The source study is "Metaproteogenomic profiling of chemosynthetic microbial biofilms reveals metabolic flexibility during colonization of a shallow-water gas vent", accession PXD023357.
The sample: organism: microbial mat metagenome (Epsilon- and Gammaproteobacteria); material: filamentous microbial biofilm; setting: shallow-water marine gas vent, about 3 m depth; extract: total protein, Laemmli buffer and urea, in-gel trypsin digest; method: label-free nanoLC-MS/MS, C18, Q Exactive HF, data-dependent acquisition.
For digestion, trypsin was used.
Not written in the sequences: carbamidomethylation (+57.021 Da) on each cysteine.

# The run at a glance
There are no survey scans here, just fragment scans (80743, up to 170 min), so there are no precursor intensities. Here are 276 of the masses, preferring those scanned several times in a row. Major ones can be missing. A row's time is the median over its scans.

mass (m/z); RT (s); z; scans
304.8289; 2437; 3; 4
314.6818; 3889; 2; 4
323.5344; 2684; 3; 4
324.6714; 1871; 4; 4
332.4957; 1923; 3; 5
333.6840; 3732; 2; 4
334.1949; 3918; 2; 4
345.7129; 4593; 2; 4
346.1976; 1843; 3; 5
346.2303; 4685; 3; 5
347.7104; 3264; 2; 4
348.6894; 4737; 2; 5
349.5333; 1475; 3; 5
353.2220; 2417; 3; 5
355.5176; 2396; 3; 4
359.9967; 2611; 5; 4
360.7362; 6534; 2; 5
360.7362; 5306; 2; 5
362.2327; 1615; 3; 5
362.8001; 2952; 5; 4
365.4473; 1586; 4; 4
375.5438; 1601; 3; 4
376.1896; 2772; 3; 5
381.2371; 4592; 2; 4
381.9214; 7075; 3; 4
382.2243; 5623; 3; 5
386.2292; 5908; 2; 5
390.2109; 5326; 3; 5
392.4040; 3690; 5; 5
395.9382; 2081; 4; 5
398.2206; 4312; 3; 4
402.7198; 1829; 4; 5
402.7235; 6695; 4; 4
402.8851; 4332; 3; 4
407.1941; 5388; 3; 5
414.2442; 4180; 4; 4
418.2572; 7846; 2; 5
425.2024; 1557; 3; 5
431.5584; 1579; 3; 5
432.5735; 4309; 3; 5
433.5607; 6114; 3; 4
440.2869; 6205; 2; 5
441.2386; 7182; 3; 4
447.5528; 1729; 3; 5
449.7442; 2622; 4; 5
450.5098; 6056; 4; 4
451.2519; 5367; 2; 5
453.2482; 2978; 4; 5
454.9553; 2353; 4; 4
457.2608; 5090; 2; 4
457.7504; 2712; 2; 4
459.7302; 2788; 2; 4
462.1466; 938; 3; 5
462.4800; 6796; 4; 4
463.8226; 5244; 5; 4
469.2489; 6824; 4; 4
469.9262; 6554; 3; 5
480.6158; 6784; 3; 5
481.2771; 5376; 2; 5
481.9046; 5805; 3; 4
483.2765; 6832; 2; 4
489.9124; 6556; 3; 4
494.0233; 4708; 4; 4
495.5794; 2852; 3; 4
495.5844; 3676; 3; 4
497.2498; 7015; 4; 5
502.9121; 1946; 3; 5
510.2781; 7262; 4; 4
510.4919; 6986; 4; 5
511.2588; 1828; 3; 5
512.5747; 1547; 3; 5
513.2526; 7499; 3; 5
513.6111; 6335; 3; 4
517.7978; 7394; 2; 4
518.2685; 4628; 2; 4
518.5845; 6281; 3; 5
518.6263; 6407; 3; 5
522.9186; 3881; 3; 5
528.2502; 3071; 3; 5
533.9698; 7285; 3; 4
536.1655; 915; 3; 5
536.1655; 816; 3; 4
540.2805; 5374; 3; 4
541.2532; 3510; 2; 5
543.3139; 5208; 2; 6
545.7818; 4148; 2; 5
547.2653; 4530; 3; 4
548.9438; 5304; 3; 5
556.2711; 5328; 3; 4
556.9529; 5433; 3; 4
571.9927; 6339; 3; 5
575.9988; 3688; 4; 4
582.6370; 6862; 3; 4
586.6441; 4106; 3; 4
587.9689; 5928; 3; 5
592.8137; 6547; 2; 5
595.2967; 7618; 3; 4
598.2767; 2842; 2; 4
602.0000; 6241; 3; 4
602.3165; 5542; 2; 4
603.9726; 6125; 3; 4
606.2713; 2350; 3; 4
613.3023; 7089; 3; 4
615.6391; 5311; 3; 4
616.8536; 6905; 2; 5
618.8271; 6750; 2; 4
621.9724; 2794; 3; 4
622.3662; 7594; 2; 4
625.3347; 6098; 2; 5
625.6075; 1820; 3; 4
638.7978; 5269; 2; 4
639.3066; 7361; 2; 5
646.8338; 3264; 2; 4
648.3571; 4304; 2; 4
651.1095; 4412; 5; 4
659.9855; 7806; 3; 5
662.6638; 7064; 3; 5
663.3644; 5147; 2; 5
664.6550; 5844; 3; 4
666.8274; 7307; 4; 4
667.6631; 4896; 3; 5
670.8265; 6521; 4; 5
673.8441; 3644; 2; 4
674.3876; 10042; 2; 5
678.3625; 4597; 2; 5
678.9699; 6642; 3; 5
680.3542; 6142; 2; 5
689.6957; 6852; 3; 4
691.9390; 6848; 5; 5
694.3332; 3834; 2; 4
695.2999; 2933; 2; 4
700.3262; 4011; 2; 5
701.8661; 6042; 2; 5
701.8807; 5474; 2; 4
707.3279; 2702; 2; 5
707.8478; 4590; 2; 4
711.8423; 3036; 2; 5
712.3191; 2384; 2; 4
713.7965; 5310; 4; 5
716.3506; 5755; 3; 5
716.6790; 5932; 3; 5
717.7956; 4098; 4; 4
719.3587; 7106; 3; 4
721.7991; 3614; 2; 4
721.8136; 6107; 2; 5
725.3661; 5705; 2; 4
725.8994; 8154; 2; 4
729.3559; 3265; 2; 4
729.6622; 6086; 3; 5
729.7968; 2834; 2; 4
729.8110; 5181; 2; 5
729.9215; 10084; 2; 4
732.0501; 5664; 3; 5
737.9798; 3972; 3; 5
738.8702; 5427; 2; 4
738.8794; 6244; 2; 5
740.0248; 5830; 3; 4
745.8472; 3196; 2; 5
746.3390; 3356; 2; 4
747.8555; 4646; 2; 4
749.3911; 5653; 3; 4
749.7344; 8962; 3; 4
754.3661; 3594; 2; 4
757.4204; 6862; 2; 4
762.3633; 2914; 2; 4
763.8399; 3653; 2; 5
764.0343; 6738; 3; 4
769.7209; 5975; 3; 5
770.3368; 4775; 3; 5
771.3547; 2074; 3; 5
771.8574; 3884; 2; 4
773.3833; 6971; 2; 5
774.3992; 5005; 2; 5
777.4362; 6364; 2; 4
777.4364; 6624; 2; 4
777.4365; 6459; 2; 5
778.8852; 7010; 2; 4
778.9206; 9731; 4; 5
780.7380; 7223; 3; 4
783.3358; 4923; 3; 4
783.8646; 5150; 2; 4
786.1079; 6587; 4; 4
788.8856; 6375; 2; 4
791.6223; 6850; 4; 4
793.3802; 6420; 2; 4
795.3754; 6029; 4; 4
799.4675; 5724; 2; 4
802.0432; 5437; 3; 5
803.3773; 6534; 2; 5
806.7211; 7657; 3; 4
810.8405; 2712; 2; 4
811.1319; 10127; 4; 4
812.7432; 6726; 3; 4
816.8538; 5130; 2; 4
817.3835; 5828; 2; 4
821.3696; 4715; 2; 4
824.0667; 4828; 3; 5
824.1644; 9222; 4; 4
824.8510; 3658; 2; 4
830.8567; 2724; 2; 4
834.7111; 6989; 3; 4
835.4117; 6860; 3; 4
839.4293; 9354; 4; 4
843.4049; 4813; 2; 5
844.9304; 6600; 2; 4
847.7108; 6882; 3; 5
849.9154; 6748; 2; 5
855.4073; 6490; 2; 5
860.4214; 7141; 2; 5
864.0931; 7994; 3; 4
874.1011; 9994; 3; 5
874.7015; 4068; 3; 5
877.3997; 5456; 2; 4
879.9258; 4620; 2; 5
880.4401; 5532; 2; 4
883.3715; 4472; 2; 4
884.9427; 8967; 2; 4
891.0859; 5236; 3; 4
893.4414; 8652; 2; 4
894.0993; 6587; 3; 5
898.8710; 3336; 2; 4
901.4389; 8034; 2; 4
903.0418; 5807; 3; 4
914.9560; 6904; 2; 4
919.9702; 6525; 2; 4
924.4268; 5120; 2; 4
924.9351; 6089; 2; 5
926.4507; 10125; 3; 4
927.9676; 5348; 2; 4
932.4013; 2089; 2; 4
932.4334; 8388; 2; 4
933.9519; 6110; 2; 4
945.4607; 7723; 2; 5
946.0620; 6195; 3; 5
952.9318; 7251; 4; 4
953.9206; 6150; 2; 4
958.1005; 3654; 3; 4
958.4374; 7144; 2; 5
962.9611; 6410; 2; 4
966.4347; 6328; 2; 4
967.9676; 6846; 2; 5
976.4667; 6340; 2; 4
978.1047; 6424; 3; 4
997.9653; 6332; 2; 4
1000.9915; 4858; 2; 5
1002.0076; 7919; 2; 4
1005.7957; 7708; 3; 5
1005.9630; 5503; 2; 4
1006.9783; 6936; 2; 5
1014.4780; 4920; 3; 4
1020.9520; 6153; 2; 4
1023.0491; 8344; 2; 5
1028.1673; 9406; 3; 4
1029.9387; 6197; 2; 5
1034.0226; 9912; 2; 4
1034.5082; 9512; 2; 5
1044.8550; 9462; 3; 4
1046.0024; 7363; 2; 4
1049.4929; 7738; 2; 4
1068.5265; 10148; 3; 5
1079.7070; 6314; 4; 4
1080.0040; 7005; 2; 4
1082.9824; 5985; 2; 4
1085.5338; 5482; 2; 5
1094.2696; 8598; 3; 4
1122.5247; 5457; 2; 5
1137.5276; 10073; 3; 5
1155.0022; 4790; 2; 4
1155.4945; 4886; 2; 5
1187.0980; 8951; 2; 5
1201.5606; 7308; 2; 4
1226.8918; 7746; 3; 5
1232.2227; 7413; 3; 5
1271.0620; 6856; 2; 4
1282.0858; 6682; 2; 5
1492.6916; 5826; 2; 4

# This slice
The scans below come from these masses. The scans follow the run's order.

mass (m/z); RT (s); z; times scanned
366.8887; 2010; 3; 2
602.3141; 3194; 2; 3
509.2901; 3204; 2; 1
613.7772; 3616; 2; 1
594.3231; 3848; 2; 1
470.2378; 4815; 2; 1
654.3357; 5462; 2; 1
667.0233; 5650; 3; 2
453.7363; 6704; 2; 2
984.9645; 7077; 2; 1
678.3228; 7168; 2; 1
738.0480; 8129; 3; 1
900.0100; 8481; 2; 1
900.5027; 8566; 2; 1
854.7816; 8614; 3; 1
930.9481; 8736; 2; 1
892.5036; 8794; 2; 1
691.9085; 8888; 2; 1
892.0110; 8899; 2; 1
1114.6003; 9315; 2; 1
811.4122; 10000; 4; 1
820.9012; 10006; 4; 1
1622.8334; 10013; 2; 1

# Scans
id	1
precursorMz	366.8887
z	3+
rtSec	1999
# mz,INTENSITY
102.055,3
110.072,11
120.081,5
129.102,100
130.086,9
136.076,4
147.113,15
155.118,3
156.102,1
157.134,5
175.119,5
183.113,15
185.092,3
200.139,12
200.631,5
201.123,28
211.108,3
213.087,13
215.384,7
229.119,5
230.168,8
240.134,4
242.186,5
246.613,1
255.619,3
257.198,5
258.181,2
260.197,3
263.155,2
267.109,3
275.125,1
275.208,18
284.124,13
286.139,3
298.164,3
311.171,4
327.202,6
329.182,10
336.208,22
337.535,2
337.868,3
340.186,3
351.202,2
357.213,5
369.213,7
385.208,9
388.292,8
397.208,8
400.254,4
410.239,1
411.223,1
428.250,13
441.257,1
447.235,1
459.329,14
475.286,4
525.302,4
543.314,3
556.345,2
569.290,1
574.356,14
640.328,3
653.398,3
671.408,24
Proposed peptide: AKEVPDAIKK
Confidence in the match: 0.99
Matched peaks:
147.113  y1
275.208  y2
388.292  y3
459.329  y4
230.168  y4++
574.356  y5
671.408  y6
336.208  y6++
200.139  b2
329.182  b3
428.250  b4
525.302  b5
263.155  b5++
640.328  b6
129.102  y1-H2O
130.086  y1-NH3
257.198  y2-H2O
258.181  y2-NH3
556.345  y5-H2O
653.398  y6-H2O
327.202  y6-H2O++
441.257  y8-H2O++
183.113  b2-NH3
311.171  b3-H2O
410.239  b4-H2O
411.223  b4-NH3
400.254  a4
185.092  internal-PD-CO
201.123  internal-EV-CO
211.108  internal-EV-H2O
213.087  internal-PD
229.119  internal-EV
242.186  internal-IK
284.124  internal-PDA
357.213  internal-KEV
397.208  internal-PDAI
102.055  immonium E

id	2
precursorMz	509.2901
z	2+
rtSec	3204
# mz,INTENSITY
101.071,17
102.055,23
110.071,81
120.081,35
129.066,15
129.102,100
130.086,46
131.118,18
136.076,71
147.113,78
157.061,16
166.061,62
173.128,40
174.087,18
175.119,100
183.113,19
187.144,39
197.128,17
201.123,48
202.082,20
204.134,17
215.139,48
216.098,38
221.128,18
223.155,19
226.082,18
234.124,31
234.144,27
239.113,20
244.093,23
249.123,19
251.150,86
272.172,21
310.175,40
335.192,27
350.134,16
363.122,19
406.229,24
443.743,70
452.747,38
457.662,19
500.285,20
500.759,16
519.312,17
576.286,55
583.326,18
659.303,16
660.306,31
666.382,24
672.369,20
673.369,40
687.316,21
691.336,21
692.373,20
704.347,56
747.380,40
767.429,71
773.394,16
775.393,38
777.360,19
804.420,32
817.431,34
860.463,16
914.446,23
Proposed peptide: IHTFIATSK
Confidence in the match: 0.99
Matched peaks:
147.113  y1
234.144  y2
335.192  y3
406.229  y4
519.312  y5
666.382  y6
767.429  y7
452.747  y8++
251.150  b2
129.102  y1-H2O
130.086  y1-NH3
443.743  y8-H2O++
223.155  a2
500.285  prec-H2O++
110.071  immonium H
120.081  immonium F

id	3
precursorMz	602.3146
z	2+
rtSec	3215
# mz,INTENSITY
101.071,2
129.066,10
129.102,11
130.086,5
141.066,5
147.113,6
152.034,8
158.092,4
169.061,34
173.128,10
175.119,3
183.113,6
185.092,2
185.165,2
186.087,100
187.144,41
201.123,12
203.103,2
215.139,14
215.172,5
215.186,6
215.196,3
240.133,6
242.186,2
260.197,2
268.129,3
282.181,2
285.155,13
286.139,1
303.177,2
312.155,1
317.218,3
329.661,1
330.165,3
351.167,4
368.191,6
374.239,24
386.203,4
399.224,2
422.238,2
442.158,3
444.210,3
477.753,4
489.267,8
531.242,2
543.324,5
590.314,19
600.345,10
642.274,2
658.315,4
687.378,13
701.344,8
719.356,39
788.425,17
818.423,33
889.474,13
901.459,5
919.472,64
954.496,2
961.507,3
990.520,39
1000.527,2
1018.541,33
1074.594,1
Proposed peptide: GQVTVETDGGLK
Confidence in the match: 0.99
Matched peaks:
147.113  y1
260.197  y2
317.218  y3
374.239  y4
489.267  y5
590.314  y6
719.356  y7
818.423  y8
919.472  y9
1018.541  y10
186.087  b2
285.155  b3
386.203  b4
129.102  y1-H2O
130.086  y1-NH3
242.186  y2-H2O
701.344  y7-H2O
901.459  y9-H2O
1000.527  y10-H2O
169.061  b2-NH3
268.129  b3-NH3
368.191  b4-H2O
158.092  a2
173.128  internal-VT-CO
183.113  internal-VT-H2O
201.123  internal-VT
312.155  internal-TVE-H2O
330.165  internal-TVE
101.071  immonium Q

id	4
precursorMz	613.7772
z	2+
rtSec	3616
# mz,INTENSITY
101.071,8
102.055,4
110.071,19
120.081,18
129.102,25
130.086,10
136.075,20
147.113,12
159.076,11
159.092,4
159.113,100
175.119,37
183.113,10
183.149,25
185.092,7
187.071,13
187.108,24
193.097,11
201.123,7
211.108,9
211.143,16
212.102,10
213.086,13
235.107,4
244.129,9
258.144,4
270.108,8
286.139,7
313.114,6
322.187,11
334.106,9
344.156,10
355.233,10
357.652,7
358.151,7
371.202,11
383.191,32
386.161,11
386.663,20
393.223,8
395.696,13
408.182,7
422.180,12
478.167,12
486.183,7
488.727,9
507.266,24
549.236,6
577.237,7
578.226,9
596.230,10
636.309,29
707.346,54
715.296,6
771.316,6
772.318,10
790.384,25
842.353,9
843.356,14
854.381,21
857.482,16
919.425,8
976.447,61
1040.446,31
Proposed peptide: SVGEM[Oxidation]AENAFR
Confidence in the match: 0.99
Matched peaks:
175.119  y1
322.187  y2
393.223  y3
507.266  y4
636.309  y5
707.346  y6
854.381  y7
1040.446  y9
187.108  b2
244.129  b3
790.384  y7-CH4SO
919.425  y8-CH4SO
976.447  y9-CH4SO
159.113  a2
286.139  internal-VGE
334.106  internal-GEM[Oxidation]
102.055  immonium E
120.081  immonium F

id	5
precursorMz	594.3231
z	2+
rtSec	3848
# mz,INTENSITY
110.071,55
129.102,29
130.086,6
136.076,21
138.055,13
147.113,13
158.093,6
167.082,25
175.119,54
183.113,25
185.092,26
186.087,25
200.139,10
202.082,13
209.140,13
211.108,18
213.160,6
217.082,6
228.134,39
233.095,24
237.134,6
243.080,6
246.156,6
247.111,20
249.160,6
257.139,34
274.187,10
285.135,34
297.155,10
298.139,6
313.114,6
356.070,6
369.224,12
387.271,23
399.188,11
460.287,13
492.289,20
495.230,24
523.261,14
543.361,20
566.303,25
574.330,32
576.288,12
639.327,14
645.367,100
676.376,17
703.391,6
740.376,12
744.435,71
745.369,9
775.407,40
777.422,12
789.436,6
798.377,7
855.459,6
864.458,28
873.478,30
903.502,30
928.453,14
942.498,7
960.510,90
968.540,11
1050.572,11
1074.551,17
Proposed peptide: LNSEVANTLAR
Confidence in the match: 0.99
Matched peaks:
175.119  y1
246.156  y2
460.287  y4
574.330  y5
645.367  y6
744.435  y7
873.478  y8
960.510  y9
1074.551  y10
228.134  b2
158.093  y1-NH3
855.459  y8-H2O
211.108  b2-NH3
297.155  b3-H2O
298.139  b3-NH3
200.139  a2

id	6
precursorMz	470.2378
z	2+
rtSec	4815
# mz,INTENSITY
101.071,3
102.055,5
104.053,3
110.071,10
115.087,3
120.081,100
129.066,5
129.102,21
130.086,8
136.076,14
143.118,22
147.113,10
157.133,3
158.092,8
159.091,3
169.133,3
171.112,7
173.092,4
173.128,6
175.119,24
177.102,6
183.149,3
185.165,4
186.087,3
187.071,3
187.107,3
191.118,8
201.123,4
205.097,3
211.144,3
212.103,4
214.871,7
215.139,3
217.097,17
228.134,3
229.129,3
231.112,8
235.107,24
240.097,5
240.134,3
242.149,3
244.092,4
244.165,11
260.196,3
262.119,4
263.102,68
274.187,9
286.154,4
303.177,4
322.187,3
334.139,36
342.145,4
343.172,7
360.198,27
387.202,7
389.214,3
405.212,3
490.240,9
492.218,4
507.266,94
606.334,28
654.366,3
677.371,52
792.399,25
Proposed peptide: FDAVFGGAR
Confidence in the match: 0.99
Matched peaks:
175.119  y1
303.177  y3
360.198  y4
507.266  y5
606.334  y6
677.371  y7
792.399  y8
263.102  b2
334.139  b3
158.092  y1-NH3
229.129  y2-NH3
286.154  y3-NH3
343.172  y4-NH3
490.240  y5-NH3
235.107  a2
101.071  internal-GA-CO
129.066  internal-GA
143.118  internal-AV-CO
171.112  internal-AV
177.102  internal-FG-CO
186.087  internal-GGA
187.071  internal-DA
205.097  internal-FG
262.119  internal-FGG
120.081  immonium F

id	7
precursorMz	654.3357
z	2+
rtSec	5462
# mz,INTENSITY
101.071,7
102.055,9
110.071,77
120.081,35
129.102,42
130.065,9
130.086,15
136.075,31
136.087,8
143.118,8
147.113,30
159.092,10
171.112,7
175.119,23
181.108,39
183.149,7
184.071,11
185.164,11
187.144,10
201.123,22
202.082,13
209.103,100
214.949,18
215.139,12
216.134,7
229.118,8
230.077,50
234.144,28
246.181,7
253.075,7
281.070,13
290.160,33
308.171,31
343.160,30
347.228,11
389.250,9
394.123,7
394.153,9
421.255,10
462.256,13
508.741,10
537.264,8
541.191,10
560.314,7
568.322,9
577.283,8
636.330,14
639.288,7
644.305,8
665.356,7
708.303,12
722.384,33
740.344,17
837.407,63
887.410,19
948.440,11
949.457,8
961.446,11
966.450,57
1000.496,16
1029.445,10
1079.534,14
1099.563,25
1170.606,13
Proposed peptide: HAVIFYDDLSK
Confidence in the match: 0.99
Matched peaks:
147.113  y1
234.144  y2
347.228  y3
462.256  y4
577.283  y5
740.344  y6
887.410  y7
1000.496  y8
1099.563  y9
1170.606  y10
209.103  b2
308.171  b3
421.255  b4
568.322  b5
961.446  b8
129.102  y1-H2O
130.086  y1-NH3
216.134  y2-H2O
290.160  b3-H2O
181.108  a2
143.118  internal-AV-CO
171.112  internal-AV
201.123  internal-LS
229.118  internal-DL
394.123  internal-YDD
541.191  internal-FYDD
110.071  immonium H
120.081  immonium F
136.075  immonium Y

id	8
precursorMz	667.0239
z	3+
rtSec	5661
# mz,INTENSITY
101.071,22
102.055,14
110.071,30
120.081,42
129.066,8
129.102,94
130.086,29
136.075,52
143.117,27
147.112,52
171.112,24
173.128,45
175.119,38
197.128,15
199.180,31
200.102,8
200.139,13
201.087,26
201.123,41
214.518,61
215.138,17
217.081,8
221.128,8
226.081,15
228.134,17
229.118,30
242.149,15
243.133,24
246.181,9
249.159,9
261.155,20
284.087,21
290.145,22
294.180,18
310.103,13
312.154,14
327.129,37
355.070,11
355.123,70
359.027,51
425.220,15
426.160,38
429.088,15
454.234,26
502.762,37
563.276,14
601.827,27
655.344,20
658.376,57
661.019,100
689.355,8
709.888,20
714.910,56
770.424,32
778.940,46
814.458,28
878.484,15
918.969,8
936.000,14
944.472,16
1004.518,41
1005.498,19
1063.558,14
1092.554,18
Proposed peptide: QN[Deamidated]GAAQILSRPSVLSTNNK
Confidence in the match: 0.90
Matched peaks:
147.112  y1
261.155  y2
563.276  y5
601.827  y11++
714.910  y13++
778.940  y14++
814.458  y15++
878.484  y17++
936.000  y18++
129.102  y1-H2O
130.086  y1-NH3
770.424  y14-NH3++
226.081  b2-H2O
284.087  b3-NH3
355.123  b4-NH3
426.160  b5-NH3
709.888  b14-H2O++
101.071  a1
661.019  prec-H2O+++
200.102  internal-GAA

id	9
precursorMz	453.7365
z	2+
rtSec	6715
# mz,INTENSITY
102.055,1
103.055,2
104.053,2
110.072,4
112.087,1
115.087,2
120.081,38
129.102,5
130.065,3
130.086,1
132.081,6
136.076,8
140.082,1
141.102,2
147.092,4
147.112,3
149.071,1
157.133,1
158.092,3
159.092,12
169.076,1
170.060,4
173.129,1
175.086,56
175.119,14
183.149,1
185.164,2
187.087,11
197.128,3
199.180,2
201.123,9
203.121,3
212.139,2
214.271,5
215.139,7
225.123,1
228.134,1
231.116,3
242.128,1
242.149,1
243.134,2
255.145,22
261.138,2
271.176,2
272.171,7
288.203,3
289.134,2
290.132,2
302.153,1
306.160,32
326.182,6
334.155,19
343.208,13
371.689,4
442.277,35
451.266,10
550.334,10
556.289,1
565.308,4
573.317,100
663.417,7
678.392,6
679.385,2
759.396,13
Proposed peptide: FWMVAPR
Confidence in the match: 0.99
Matched peaks:
175.119  y1
272.171  y2
343.208  y3
442.277  y4
573.317  y5
759.396  y6
334.155  b2
158.092  y1-NH3
255.145  y2-NH3
326.182  y3-NH3
556.289  y5-NH3
371.689  y6-NH3++
306.160  a2
203.121  internal-MV-CO
231.116  internal-MV
302.153  internal-MVA
104.053  immonium M
112.087  immonium R-NH3
120.081  immonium F
159.092  immonium W

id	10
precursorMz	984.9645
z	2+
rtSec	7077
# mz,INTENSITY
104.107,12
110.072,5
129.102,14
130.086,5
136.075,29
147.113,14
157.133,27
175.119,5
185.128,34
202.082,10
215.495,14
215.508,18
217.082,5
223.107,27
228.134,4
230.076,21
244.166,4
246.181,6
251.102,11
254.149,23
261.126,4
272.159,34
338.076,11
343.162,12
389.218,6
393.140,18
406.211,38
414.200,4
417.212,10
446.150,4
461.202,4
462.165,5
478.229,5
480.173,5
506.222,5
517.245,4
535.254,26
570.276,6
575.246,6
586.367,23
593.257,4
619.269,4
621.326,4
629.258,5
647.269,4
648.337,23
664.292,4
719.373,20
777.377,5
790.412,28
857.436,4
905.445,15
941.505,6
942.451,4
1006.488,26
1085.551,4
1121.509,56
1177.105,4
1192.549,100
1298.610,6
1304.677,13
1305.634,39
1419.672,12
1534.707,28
Proposed peptide: ALSYN[Deamidated]NIADTDAALECVK
Confidence in the match: 0.90
Competing matches: ALSYNN[Deamidated]IADTDAALECVK [0.10]
Matched peaks (top candidate):
147.113  y1
246.181  y2
406.211  y3
535.254  y4
648.337  y5
719.373  y6
790.412  y7
905.445  y8
1006.488  y9
1121.509  y10
1192.549  y11
1305.634  y12
1419.672  y13
1534.707  y14
185.128  b2
272.159  b3
664.292  b6
777.377  b7
129.102  y1-H2O
130.086  y1-NH3
517.245  y4-H2O
254.149  b3-H2O
417.212  b4-H2O
647.269  b6-NH3
157.133  a2
244.166  a3
202.082  internal-N[Deamidated]N-CO
217.082  internal-DT
223.107  internal-SY-CO
228.134  internal-NI
230.076  internal-N[Deamidated]N
251.102  internal-SY
343.162  internal-N[Deamidated]NI
393.140  internal-YN[Deamidated]N
414.200  internal-N[Deamidated]NIA
480.173  internal-SYN[Deamidated]N
506.222  internal-YN[Deamidated]NI
136.075  immonium Y

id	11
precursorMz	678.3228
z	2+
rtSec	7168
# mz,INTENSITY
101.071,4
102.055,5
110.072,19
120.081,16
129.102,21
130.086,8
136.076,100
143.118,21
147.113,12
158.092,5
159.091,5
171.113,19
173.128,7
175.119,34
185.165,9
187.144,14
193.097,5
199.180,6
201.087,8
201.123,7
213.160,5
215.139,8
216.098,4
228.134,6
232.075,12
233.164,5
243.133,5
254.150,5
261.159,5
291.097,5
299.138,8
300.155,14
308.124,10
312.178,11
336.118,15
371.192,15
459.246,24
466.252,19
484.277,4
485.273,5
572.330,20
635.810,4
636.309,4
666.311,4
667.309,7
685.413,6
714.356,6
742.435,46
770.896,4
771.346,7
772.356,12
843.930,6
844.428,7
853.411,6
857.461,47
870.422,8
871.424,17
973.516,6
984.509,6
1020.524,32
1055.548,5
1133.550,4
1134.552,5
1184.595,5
Proposed peptide: DGYYDGLIFHR
Confidence in the match: 0.99
Matched peaks:
175.119  y1
312.178  y2
459.246  y3
572.330  y4
685.413  y5
742.435  y6
857.461  y7
1020.524  y8
336.118  b3
158.092  y1-NH3
308.124  a3
143.118  internal-GL-CO
171.113  internal-GL
233.164  internal-IF-CO
261.159  internal-IF
110.072  immonium H
120.081  immonium F
136.076  immonium Y

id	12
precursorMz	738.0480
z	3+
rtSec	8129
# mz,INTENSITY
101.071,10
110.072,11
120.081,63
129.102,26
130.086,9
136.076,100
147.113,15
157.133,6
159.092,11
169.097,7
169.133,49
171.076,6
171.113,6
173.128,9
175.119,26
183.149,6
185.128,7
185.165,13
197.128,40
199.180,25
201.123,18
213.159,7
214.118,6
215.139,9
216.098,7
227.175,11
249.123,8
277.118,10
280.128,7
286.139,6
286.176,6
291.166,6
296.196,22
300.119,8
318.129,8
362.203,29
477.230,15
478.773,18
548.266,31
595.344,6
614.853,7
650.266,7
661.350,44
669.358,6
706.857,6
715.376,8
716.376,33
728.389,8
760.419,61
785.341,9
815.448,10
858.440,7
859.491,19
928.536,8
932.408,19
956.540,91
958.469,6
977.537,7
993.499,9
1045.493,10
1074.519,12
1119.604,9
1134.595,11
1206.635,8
Proposed peptide: ILSQTGGNHGIGFTIPVDMVR
Confidence in the match: 0.35
Matched peaks:
175.119  y1
716.376  y6
1134.595  y10
993.499  y19++
227.175  b2
296.196  b3-H2O
199.180  a2
101.071  immonium Q
110.072  immonium H
120.081  immonium F

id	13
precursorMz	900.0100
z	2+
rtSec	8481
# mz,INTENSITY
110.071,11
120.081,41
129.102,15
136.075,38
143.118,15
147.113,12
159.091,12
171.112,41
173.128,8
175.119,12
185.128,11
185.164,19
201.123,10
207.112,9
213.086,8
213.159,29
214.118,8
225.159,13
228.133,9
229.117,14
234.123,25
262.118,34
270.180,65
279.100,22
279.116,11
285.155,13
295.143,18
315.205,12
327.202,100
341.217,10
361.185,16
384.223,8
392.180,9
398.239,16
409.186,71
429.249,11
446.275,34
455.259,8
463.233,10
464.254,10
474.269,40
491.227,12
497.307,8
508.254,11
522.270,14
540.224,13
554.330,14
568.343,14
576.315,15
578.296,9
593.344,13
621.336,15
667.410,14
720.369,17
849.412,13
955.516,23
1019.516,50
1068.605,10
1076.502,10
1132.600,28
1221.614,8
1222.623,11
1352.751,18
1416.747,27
Proposed peptide: AVVIGGGLLGLEAANGLM[Oxidation]K
Confidence in the match: 0.99
Matched peaks:
147.113  y1
464.254  y4
578.296  y5
720.369  y7
849.412  y8
1019.516  y10
1132.600  y11
1416.747  y15
171.112  b2
270.180  b3
497.307  b6
554.330  b7
667.410  b8
129.102  y1-H2O
955.516  y10-CH4SO
1068.605  y11-CH4SO
1352.751  y15-CH4SO
143.118  a2
228.133  internal-IGG
285.155  internal-NGL
327.202  internal-VIGG
341.217  internal-GGLL

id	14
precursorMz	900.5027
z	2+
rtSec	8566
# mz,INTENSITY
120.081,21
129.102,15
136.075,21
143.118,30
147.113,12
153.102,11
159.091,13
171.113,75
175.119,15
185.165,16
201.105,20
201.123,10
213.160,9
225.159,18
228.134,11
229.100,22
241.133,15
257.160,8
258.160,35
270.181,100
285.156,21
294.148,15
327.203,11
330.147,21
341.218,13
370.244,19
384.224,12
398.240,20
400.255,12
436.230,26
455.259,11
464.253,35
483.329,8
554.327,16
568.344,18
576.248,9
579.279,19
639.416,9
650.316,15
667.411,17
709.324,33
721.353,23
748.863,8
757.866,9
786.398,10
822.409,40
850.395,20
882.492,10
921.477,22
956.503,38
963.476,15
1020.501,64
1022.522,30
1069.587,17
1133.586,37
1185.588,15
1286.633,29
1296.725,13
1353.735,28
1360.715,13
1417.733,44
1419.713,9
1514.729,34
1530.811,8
Against scan 13, this peptide measures about 0.99 Da heavier. The peaks in common include that scan's b2, b3, b7, b8, y1 and y4. Moved by the same mass: scan 13's y5 to 579.279, y7 to 721.353, y8 to 850.395, y10 to 1020.501, y11 to 1133.586.
Proposed peptide: AVVIGGGLLGLEAAN[Deamidated]GLM[Oxidation]K
Confidence in the match: 0.99
Matched peaks:
147.113  y1
294.148  y2
464.253  y4
579.279  y5
650.316  y6
721.353  y7
850.395  y8
963.476  y9
1020.501  y10
1133.586  y11
1360.715  y14
1417.733  y15
1530.811  y16
171.113  b2
270.181  b3
554.327  b7
667.411  b8
129.102  y1-H2O
400.255  y4-CH4SO
786.398  y8-CH4SO
956.503  y10-CH4SO
1069.587  y11-CH4SO
1353.735  y15-CH4SO
153.102  b2-H2O
143.118  a2
639.416  a8
185.165  internal-VI-CO
213.160  internal-VI
228.134  internal-IGG
285.156  internal-IGGG
327.203  internal-VIGG
341.218  internal-GGLL

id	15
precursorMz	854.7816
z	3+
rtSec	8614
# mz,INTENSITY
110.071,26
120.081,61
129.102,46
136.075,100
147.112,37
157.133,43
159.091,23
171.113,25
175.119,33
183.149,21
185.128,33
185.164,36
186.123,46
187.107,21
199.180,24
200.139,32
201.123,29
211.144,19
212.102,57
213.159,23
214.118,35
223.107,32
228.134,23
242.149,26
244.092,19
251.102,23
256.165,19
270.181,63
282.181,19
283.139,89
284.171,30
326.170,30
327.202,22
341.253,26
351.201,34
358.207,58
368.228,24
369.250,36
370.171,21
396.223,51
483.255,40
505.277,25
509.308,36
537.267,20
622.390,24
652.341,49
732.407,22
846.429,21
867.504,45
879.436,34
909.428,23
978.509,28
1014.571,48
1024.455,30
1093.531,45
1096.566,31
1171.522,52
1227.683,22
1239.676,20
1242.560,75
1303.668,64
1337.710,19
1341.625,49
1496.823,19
Proposed peptide: YSPNAIIISVSNPLDVM[Oxidation]TYAIHK
Confidence in the match: 0.90
Matched peaks:
147.112  y1
284.171  y2
732.407  y6
879.436  y7
978.509  y8
1093.531  y9
1303.668  y11
652.341  y11++
251.102  b2
129.102  y1-H2O
1239.676  y11-CH4SO
223.107  a2
283.139  internal-PNA
326.170  internal-PLD
370.171  internal-SPNA
396.223  internal-PNAI
509.308  internal-PNAII
622.390  internal-PNAIII
110.071  immonium H
136.075  immonium Y

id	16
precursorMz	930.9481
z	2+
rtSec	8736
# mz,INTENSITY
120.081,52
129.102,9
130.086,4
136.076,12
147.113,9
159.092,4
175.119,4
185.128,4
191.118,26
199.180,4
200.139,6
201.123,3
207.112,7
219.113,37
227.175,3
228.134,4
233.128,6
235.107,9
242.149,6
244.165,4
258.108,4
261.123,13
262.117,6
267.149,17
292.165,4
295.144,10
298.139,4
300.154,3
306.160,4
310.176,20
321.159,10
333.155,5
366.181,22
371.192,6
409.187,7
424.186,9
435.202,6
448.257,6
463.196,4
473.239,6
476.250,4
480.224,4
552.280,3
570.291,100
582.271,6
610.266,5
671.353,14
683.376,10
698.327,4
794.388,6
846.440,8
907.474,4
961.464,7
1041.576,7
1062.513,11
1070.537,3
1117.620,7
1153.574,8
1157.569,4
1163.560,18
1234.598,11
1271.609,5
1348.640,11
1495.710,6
Proposed peptide: AFFFNATTDYLPYYK
Confidence in the match: 0.99
Matched peaks:
147.113  y1
310.176  y2
473.239  y3
570.291  y4
683.376  y5
846.440  y6
961.464  y7
1062.513  y8
1163.560  y9
1234.598  y10
1348.640  y11
1495.710  y12
219.113  b2
366.181  b3
698.327  b6
129.102  y1-H2O
130.086  y1-NH3
292.165  y2-H2O
552.280  y4-H2O
610.266  b5-NH3
191.118  a2
233.128  internal-PY-CO
261.123  internal-PY
262.117  internal-FN
267.149  internal-FF-CO
295.144  internal-FF
333.155  internal-FNA
409.187  internal-FFN
424.186  internal-PYY
480.224  internal-FFNA
120.081  immonium F
136.076  immonium Y

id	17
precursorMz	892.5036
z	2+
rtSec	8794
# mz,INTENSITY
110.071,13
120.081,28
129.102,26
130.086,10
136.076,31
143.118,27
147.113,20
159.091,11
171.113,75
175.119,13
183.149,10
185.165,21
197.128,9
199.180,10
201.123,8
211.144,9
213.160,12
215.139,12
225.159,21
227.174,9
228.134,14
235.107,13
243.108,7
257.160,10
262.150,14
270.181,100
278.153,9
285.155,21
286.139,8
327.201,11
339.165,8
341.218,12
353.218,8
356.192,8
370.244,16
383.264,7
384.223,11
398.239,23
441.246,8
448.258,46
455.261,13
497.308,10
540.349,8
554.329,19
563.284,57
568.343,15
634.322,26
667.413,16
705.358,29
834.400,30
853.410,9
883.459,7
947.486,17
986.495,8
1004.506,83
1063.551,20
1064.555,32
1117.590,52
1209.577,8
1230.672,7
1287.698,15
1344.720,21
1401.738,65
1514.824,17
Compared with scan 14, this peptide measures about 16.00 Da lighter. Recurring here: that scan's b2, b3, b7, b8 and y1. Moved by the same mass: that scan's y2 to 278.153, y4 to 448.258, y5 to 563.284, y6 to 634.322, y7 to 705.358.
Proposed peptide: AVVIGGGLLGLEAAN[Deamidated]GLMK
Confidence in the match: 0.99
Matched peaks:
147.113  y1
278.153  y2
448.258  y4
563.284  y5
634.322  y6
705.358  y7
834.400  y8
947.486  y9
1004.506  y10
1117.590  y11
1230.672  y12
1287.698  y13
1344.720  y14
1401.738  y15
1514.824  y16
171.113  b2
270.181  b3
383.264  b4
497.308  b6
554.329  b7
667.413  b8
129.102  y1-H2O
130.086  y1-NH3
986.495  y10-H2O
143.118  a2
185.165  internal-VI-CO
199.180  internal-LL-CO
213.160  internal-VI
227.174  internal-LL
228.134  internal-IGG
285.155  internal-IGGG
286.139  internal-N[Deamidated]GL
327.201  internal-VIGG
341.218  internal-GGLL

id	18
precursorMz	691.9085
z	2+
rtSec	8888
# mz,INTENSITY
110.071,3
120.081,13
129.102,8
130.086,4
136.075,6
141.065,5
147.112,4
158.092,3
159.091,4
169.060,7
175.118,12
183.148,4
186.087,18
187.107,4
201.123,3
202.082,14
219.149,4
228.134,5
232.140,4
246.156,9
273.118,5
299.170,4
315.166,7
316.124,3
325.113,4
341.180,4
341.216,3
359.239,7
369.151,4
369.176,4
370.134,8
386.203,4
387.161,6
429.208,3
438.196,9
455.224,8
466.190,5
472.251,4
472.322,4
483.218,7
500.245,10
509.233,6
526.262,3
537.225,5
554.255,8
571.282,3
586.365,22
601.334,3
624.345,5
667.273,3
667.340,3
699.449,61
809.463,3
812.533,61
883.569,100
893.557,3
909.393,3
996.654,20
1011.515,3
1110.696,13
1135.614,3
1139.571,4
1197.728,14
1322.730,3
Proposed peptide: ANSNIAILNLLAR
Confidence in the match: 0.99
Matched peaks:
175.118  y1
246.156  y2
359.239  y3
472.322  y4
586.365  y5
699.449  y6
812.533  y7
883.569  y8
996.654  y9
1110.696  y10
1197.728  y11
186.087  b2
273.118  b3
387.161  b4
500.245  b5
571.282  b6
169.060  b2-NH3
369.151  b4-H2O
370.134  b4-NH3
483.218  b5-NH3
554.255  b6-NH3
667.340  b7-NH3
158.092  a2
472.251  a5
202.082  internal-NS
228.134  internal-NI
299.170  internal-NIA
315.166  internal-SNI
316.124  internal-NSN
341.216  internal-ILN
386.203  internal-SNIA
429.208  internal-NSNI

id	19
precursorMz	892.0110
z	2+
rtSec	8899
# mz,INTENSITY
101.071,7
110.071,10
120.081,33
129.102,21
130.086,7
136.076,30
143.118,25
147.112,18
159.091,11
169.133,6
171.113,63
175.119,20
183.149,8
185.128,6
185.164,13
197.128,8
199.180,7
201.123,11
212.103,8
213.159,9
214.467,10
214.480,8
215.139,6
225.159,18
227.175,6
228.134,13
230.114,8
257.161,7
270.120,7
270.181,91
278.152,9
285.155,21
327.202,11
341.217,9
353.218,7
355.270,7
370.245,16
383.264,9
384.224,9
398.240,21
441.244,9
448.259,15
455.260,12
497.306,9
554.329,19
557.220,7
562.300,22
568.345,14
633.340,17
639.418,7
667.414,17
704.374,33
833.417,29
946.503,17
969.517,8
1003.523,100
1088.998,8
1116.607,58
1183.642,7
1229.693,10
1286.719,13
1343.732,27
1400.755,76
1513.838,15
Against scan 17, the neutral mass is about 0.99 Da lighter. The peaks in common include that scan's b3, b4, b6, b7, b8, y1, y2 and y4. Shifted by that mass: that scan's y5 to 562.300, y6 to 633.340, y7 to 704.374, y8 to 833.417, y9 to 946.503.
Proposed peptide: AVVIGGGLLGLEAANGLMK
Confidence in the match: 0.99
Matched peaks:
147.112  y1
278.152  y2
448.259  y4
562.300  y5
633.340  y6
704.374  y7
833.417  y8
946.503  y9
1003.523  y10
1116.607  y11
1229.693  y12
1286.719  y13
1343.732  y14
1400.755  y15
1513.838  y16
171.113  b2
270.181  b3
383.264  b4
497.306  b6
554.329  b7
667.414  b8
129.102  y1-H2O
130.086  y1-NH3
143.118  a2
355.270  a4
639.418  a8
185.164  internal-VI-CO
199.180  internal-LL-CO
213.159  internal-VI
227.175  internal-LL
228.134  internal-IGG
285.155  internal-NGL
327.202  internal-VIGG
341.217  internal-GGLL

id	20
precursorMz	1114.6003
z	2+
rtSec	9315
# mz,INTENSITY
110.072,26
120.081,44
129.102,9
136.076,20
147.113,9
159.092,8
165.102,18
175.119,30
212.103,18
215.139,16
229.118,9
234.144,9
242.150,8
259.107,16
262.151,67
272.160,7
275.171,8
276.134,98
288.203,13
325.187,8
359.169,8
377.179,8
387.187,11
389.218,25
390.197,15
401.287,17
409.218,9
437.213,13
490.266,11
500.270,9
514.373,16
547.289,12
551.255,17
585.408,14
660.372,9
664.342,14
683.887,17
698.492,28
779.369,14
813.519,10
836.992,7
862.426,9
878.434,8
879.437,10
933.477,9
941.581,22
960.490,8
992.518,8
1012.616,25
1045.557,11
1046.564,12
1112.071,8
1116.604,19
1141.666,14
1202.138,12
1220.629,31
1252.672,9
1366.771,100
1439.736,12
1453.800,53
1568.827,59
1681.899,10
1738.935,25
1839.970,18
Proposed peptide: FQITGLDSPQEAQDLALLLR
Confidence in the match: 0.99
Matched peaks:
175.119  y1
288.203  y2
401.287  y3
514.373  y4
585.408  y5
698.492  y6
813.519  y7
941.581  y8
1012.616  y9
1141.666  y10
1366.771  y12
683.887  y12++
1453.800  y13
1568.827  y14
1681.899  y15
1738.935  y16
1839.970  y17
276.134  b2
389.218  b3
490.266  b4
547.289  b5
660.372  b6
862.426  b8
259.107  b2-NH3
215.139  internal-IT
229.118  internal-LD
242.150  internal-QI
272.160  internal-ITG
387.187  internal-TGLD
120.081  immonium F

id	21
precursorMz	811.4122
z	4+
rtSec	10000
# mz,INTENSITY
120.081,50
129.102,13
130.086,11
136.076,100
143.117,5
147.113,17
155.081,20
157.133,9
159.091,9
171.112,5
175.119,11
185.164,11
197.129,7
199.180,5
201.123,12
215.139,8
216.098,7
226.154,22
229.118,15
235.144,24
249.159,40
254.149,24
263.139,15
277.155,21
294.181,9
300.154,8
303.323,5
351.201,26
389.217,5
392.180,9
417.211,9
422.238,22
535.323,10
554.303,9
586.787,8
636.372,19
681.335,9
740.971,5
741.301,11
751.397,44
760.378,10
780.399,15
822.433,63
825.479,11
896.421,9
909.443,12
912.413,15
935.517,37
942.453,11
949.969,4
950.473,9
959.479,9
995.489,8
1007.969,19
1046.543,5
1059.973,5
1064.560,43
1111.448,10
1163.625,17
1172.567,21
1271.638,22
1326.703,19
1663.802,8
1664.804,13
Proposed peptide: YLSQPFHVAEVFTGSPGVYVELADTLAGFK
Confidence in the match: 0.99
Matched peaks:
147.113  y1
294.181  y2
351.201  y3
422.238  y4
535.323  y5
636.372  y6
751.397  y7
822.433  y8
935.517  y9
1064.560  y10
1163.625  y11
277.155  b2
1172.567  b10
586.787  b10++
1271.638  b11
760.378  b13++
1663.802  b15
909.443  b17++
129.102  y1-H2O
130.086  y1-NH3
1046.543  y10-H2O
949.969  b18-H2O++
950.473  b18-NH3++
249.159  a2
143.117  internal-VA-CO
155.081  internal-PG
171.112  internal-VA
197.129  internal-TL-H2O
201.123  internal-LS
215.139  internal-TL
216.098  internal-SQ
229.118  internal-EV
235.144  internal-VY-CO
254.149  internal-PGV
263.139  internal-VY
300.154  internal-VAE
389.217  internal-LAGF
392.180  internal-YVE
417.211  internal-PGVY
681.335  internal-PFHVAE
120.081  immonium F
136.076  immonium Y
1664.804  b15 M+1

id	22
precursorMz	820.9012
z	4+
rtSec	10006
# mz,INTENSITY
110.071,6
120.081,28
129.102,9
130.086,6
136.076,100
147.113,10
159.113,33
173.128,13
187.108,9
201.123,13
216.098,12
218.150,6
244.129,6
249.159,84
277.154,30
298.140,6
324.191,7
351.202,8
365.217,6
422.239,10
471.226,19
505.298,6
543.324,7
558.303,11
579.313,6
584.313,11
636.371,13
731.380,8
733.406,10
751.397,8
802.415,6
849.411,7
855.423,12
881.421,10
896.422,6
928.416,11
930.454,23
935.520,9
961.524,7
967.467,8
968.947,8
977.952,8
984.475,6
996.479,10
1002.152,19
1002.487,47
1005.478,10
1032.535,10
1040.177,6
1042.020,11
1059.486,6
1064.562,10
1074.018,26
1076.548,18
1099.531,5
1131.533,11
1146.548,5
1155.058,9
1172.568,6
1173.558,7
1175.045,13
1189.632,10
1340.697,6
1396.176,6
Proposed peptide: not identified

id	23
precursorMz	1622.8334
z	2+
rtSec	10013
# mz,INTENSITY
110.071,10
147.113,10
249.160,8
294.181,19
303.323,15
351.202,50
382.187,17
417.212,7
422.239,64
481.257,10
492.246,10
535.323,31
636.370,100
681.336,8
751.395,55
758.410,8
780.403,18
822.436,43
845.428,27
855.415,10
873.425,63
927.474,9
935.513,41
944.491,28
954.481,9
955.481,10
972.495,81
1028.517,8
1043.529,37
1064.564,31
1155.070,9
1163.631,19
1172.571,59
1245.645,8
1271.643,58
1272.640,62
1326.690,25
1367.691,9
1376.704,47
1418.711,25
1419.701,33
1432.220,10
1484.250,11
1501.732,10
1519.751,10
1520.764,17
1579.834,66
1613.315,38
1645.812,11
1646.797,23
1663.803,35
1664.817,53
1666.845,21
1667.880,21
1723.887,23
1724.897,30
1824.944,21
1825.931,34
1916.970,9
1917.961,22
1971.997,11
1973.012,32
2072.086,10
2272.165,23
Proposed peptide: YLSQPFHVAEVFTGSPGVYVELADTLAGFK with an M+2 precursor
Confidence in the match: 0.99
Matched peaks:
147.113  y1
294.181  y2
351.202  y3
422.239  y4
535.323  y5
636.370  y6
751.395  y7
822.436  y8
935.513  y9
1064.564  y10
1163.631  y11
1326.690  y12
1579.834  y15
1723.887  y17
1824.944  y18
1971.997  y19
492.246  b4
873.425  b7
972.495  b8
1043.529  b9
1172.571  b10
1271.643  b11
1418.711  b12
1519.751  b13
1663.803  b15
1916.970  b18
1367.691  y26-NH3++
855.415  b7-H2O
954.481  b8-H2O
1501.732  b13-H2O
1645.812  b15-H2O
1646.797  b15-NH3
249.160  a2
845.428  a7
944.491  a8
1613.315  prec-NH3++
382.187  internal-PFH
417.212  internal-PGVY
481.257  internal-PFHV
681.336  internal-PFHVAE
110.071  immonium H
955.481  b8-H2O M+1
1272.640  b11 M+1
1520.764  b13 M+1
1664.817  b15 M+1
1724.897  y17 M+1
1917.961  b18 M+1
1973.012  y19 M+1

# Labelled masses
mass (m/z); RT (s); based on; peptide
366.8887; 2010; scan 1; AKEVPDAIKK
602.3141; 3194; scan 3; GQVTVETDGGLK
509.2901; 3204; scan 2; IHTFIATSK
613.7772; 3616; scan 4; SVGEM[Oxidation]AENAFR
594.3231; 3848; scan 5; LNSEVANTLAR
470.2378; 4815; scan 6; FDAVFGGAR
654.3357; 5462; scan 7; HAVIFYDDLSK
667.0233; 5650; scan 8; QN[Deamidated]GAAQILSRPSVLSTNNK
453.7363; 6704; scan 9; FWMVAPR
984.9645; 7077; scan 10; ALSYN[Deamidated]NIADTDAALECVK (site uncertain)
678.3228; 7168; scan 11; DGYYDGLIFHR
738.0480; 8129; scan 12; ILSQTGGNHGIGFTIPVDMVR (only a guess)
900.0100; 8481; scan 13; AVVIGGGLLGLEAANGLM[Oxidation]K
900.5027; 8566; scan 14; AVVIGGGLLGLEAAN[Deamidated]GLM[Oxidation]K
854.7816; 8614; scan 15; YSPNAIIISVSNPLDVM[Oxidation]TYAIHK
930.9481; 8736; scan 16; AFFFNATTDYLPYYK
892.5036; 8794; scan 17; AVVIGGGLLGLEAAN[Deamidated]GLMK
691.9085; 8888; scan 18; ANSNIAILNLLAR
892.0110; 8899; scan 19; AVVIGGGLLGLEAANGLMK
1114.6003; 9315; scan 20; FQITGLDSPQEAQDLALLLR
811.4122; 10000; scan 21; YLSQPFHVAEVFTGSPGVYVELADTLAGFK
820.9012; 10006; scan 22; unassigned
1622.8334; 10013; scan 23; YLSQPFHVAEVFTGSPGVYVELADTLAGFK with an M+2 precursor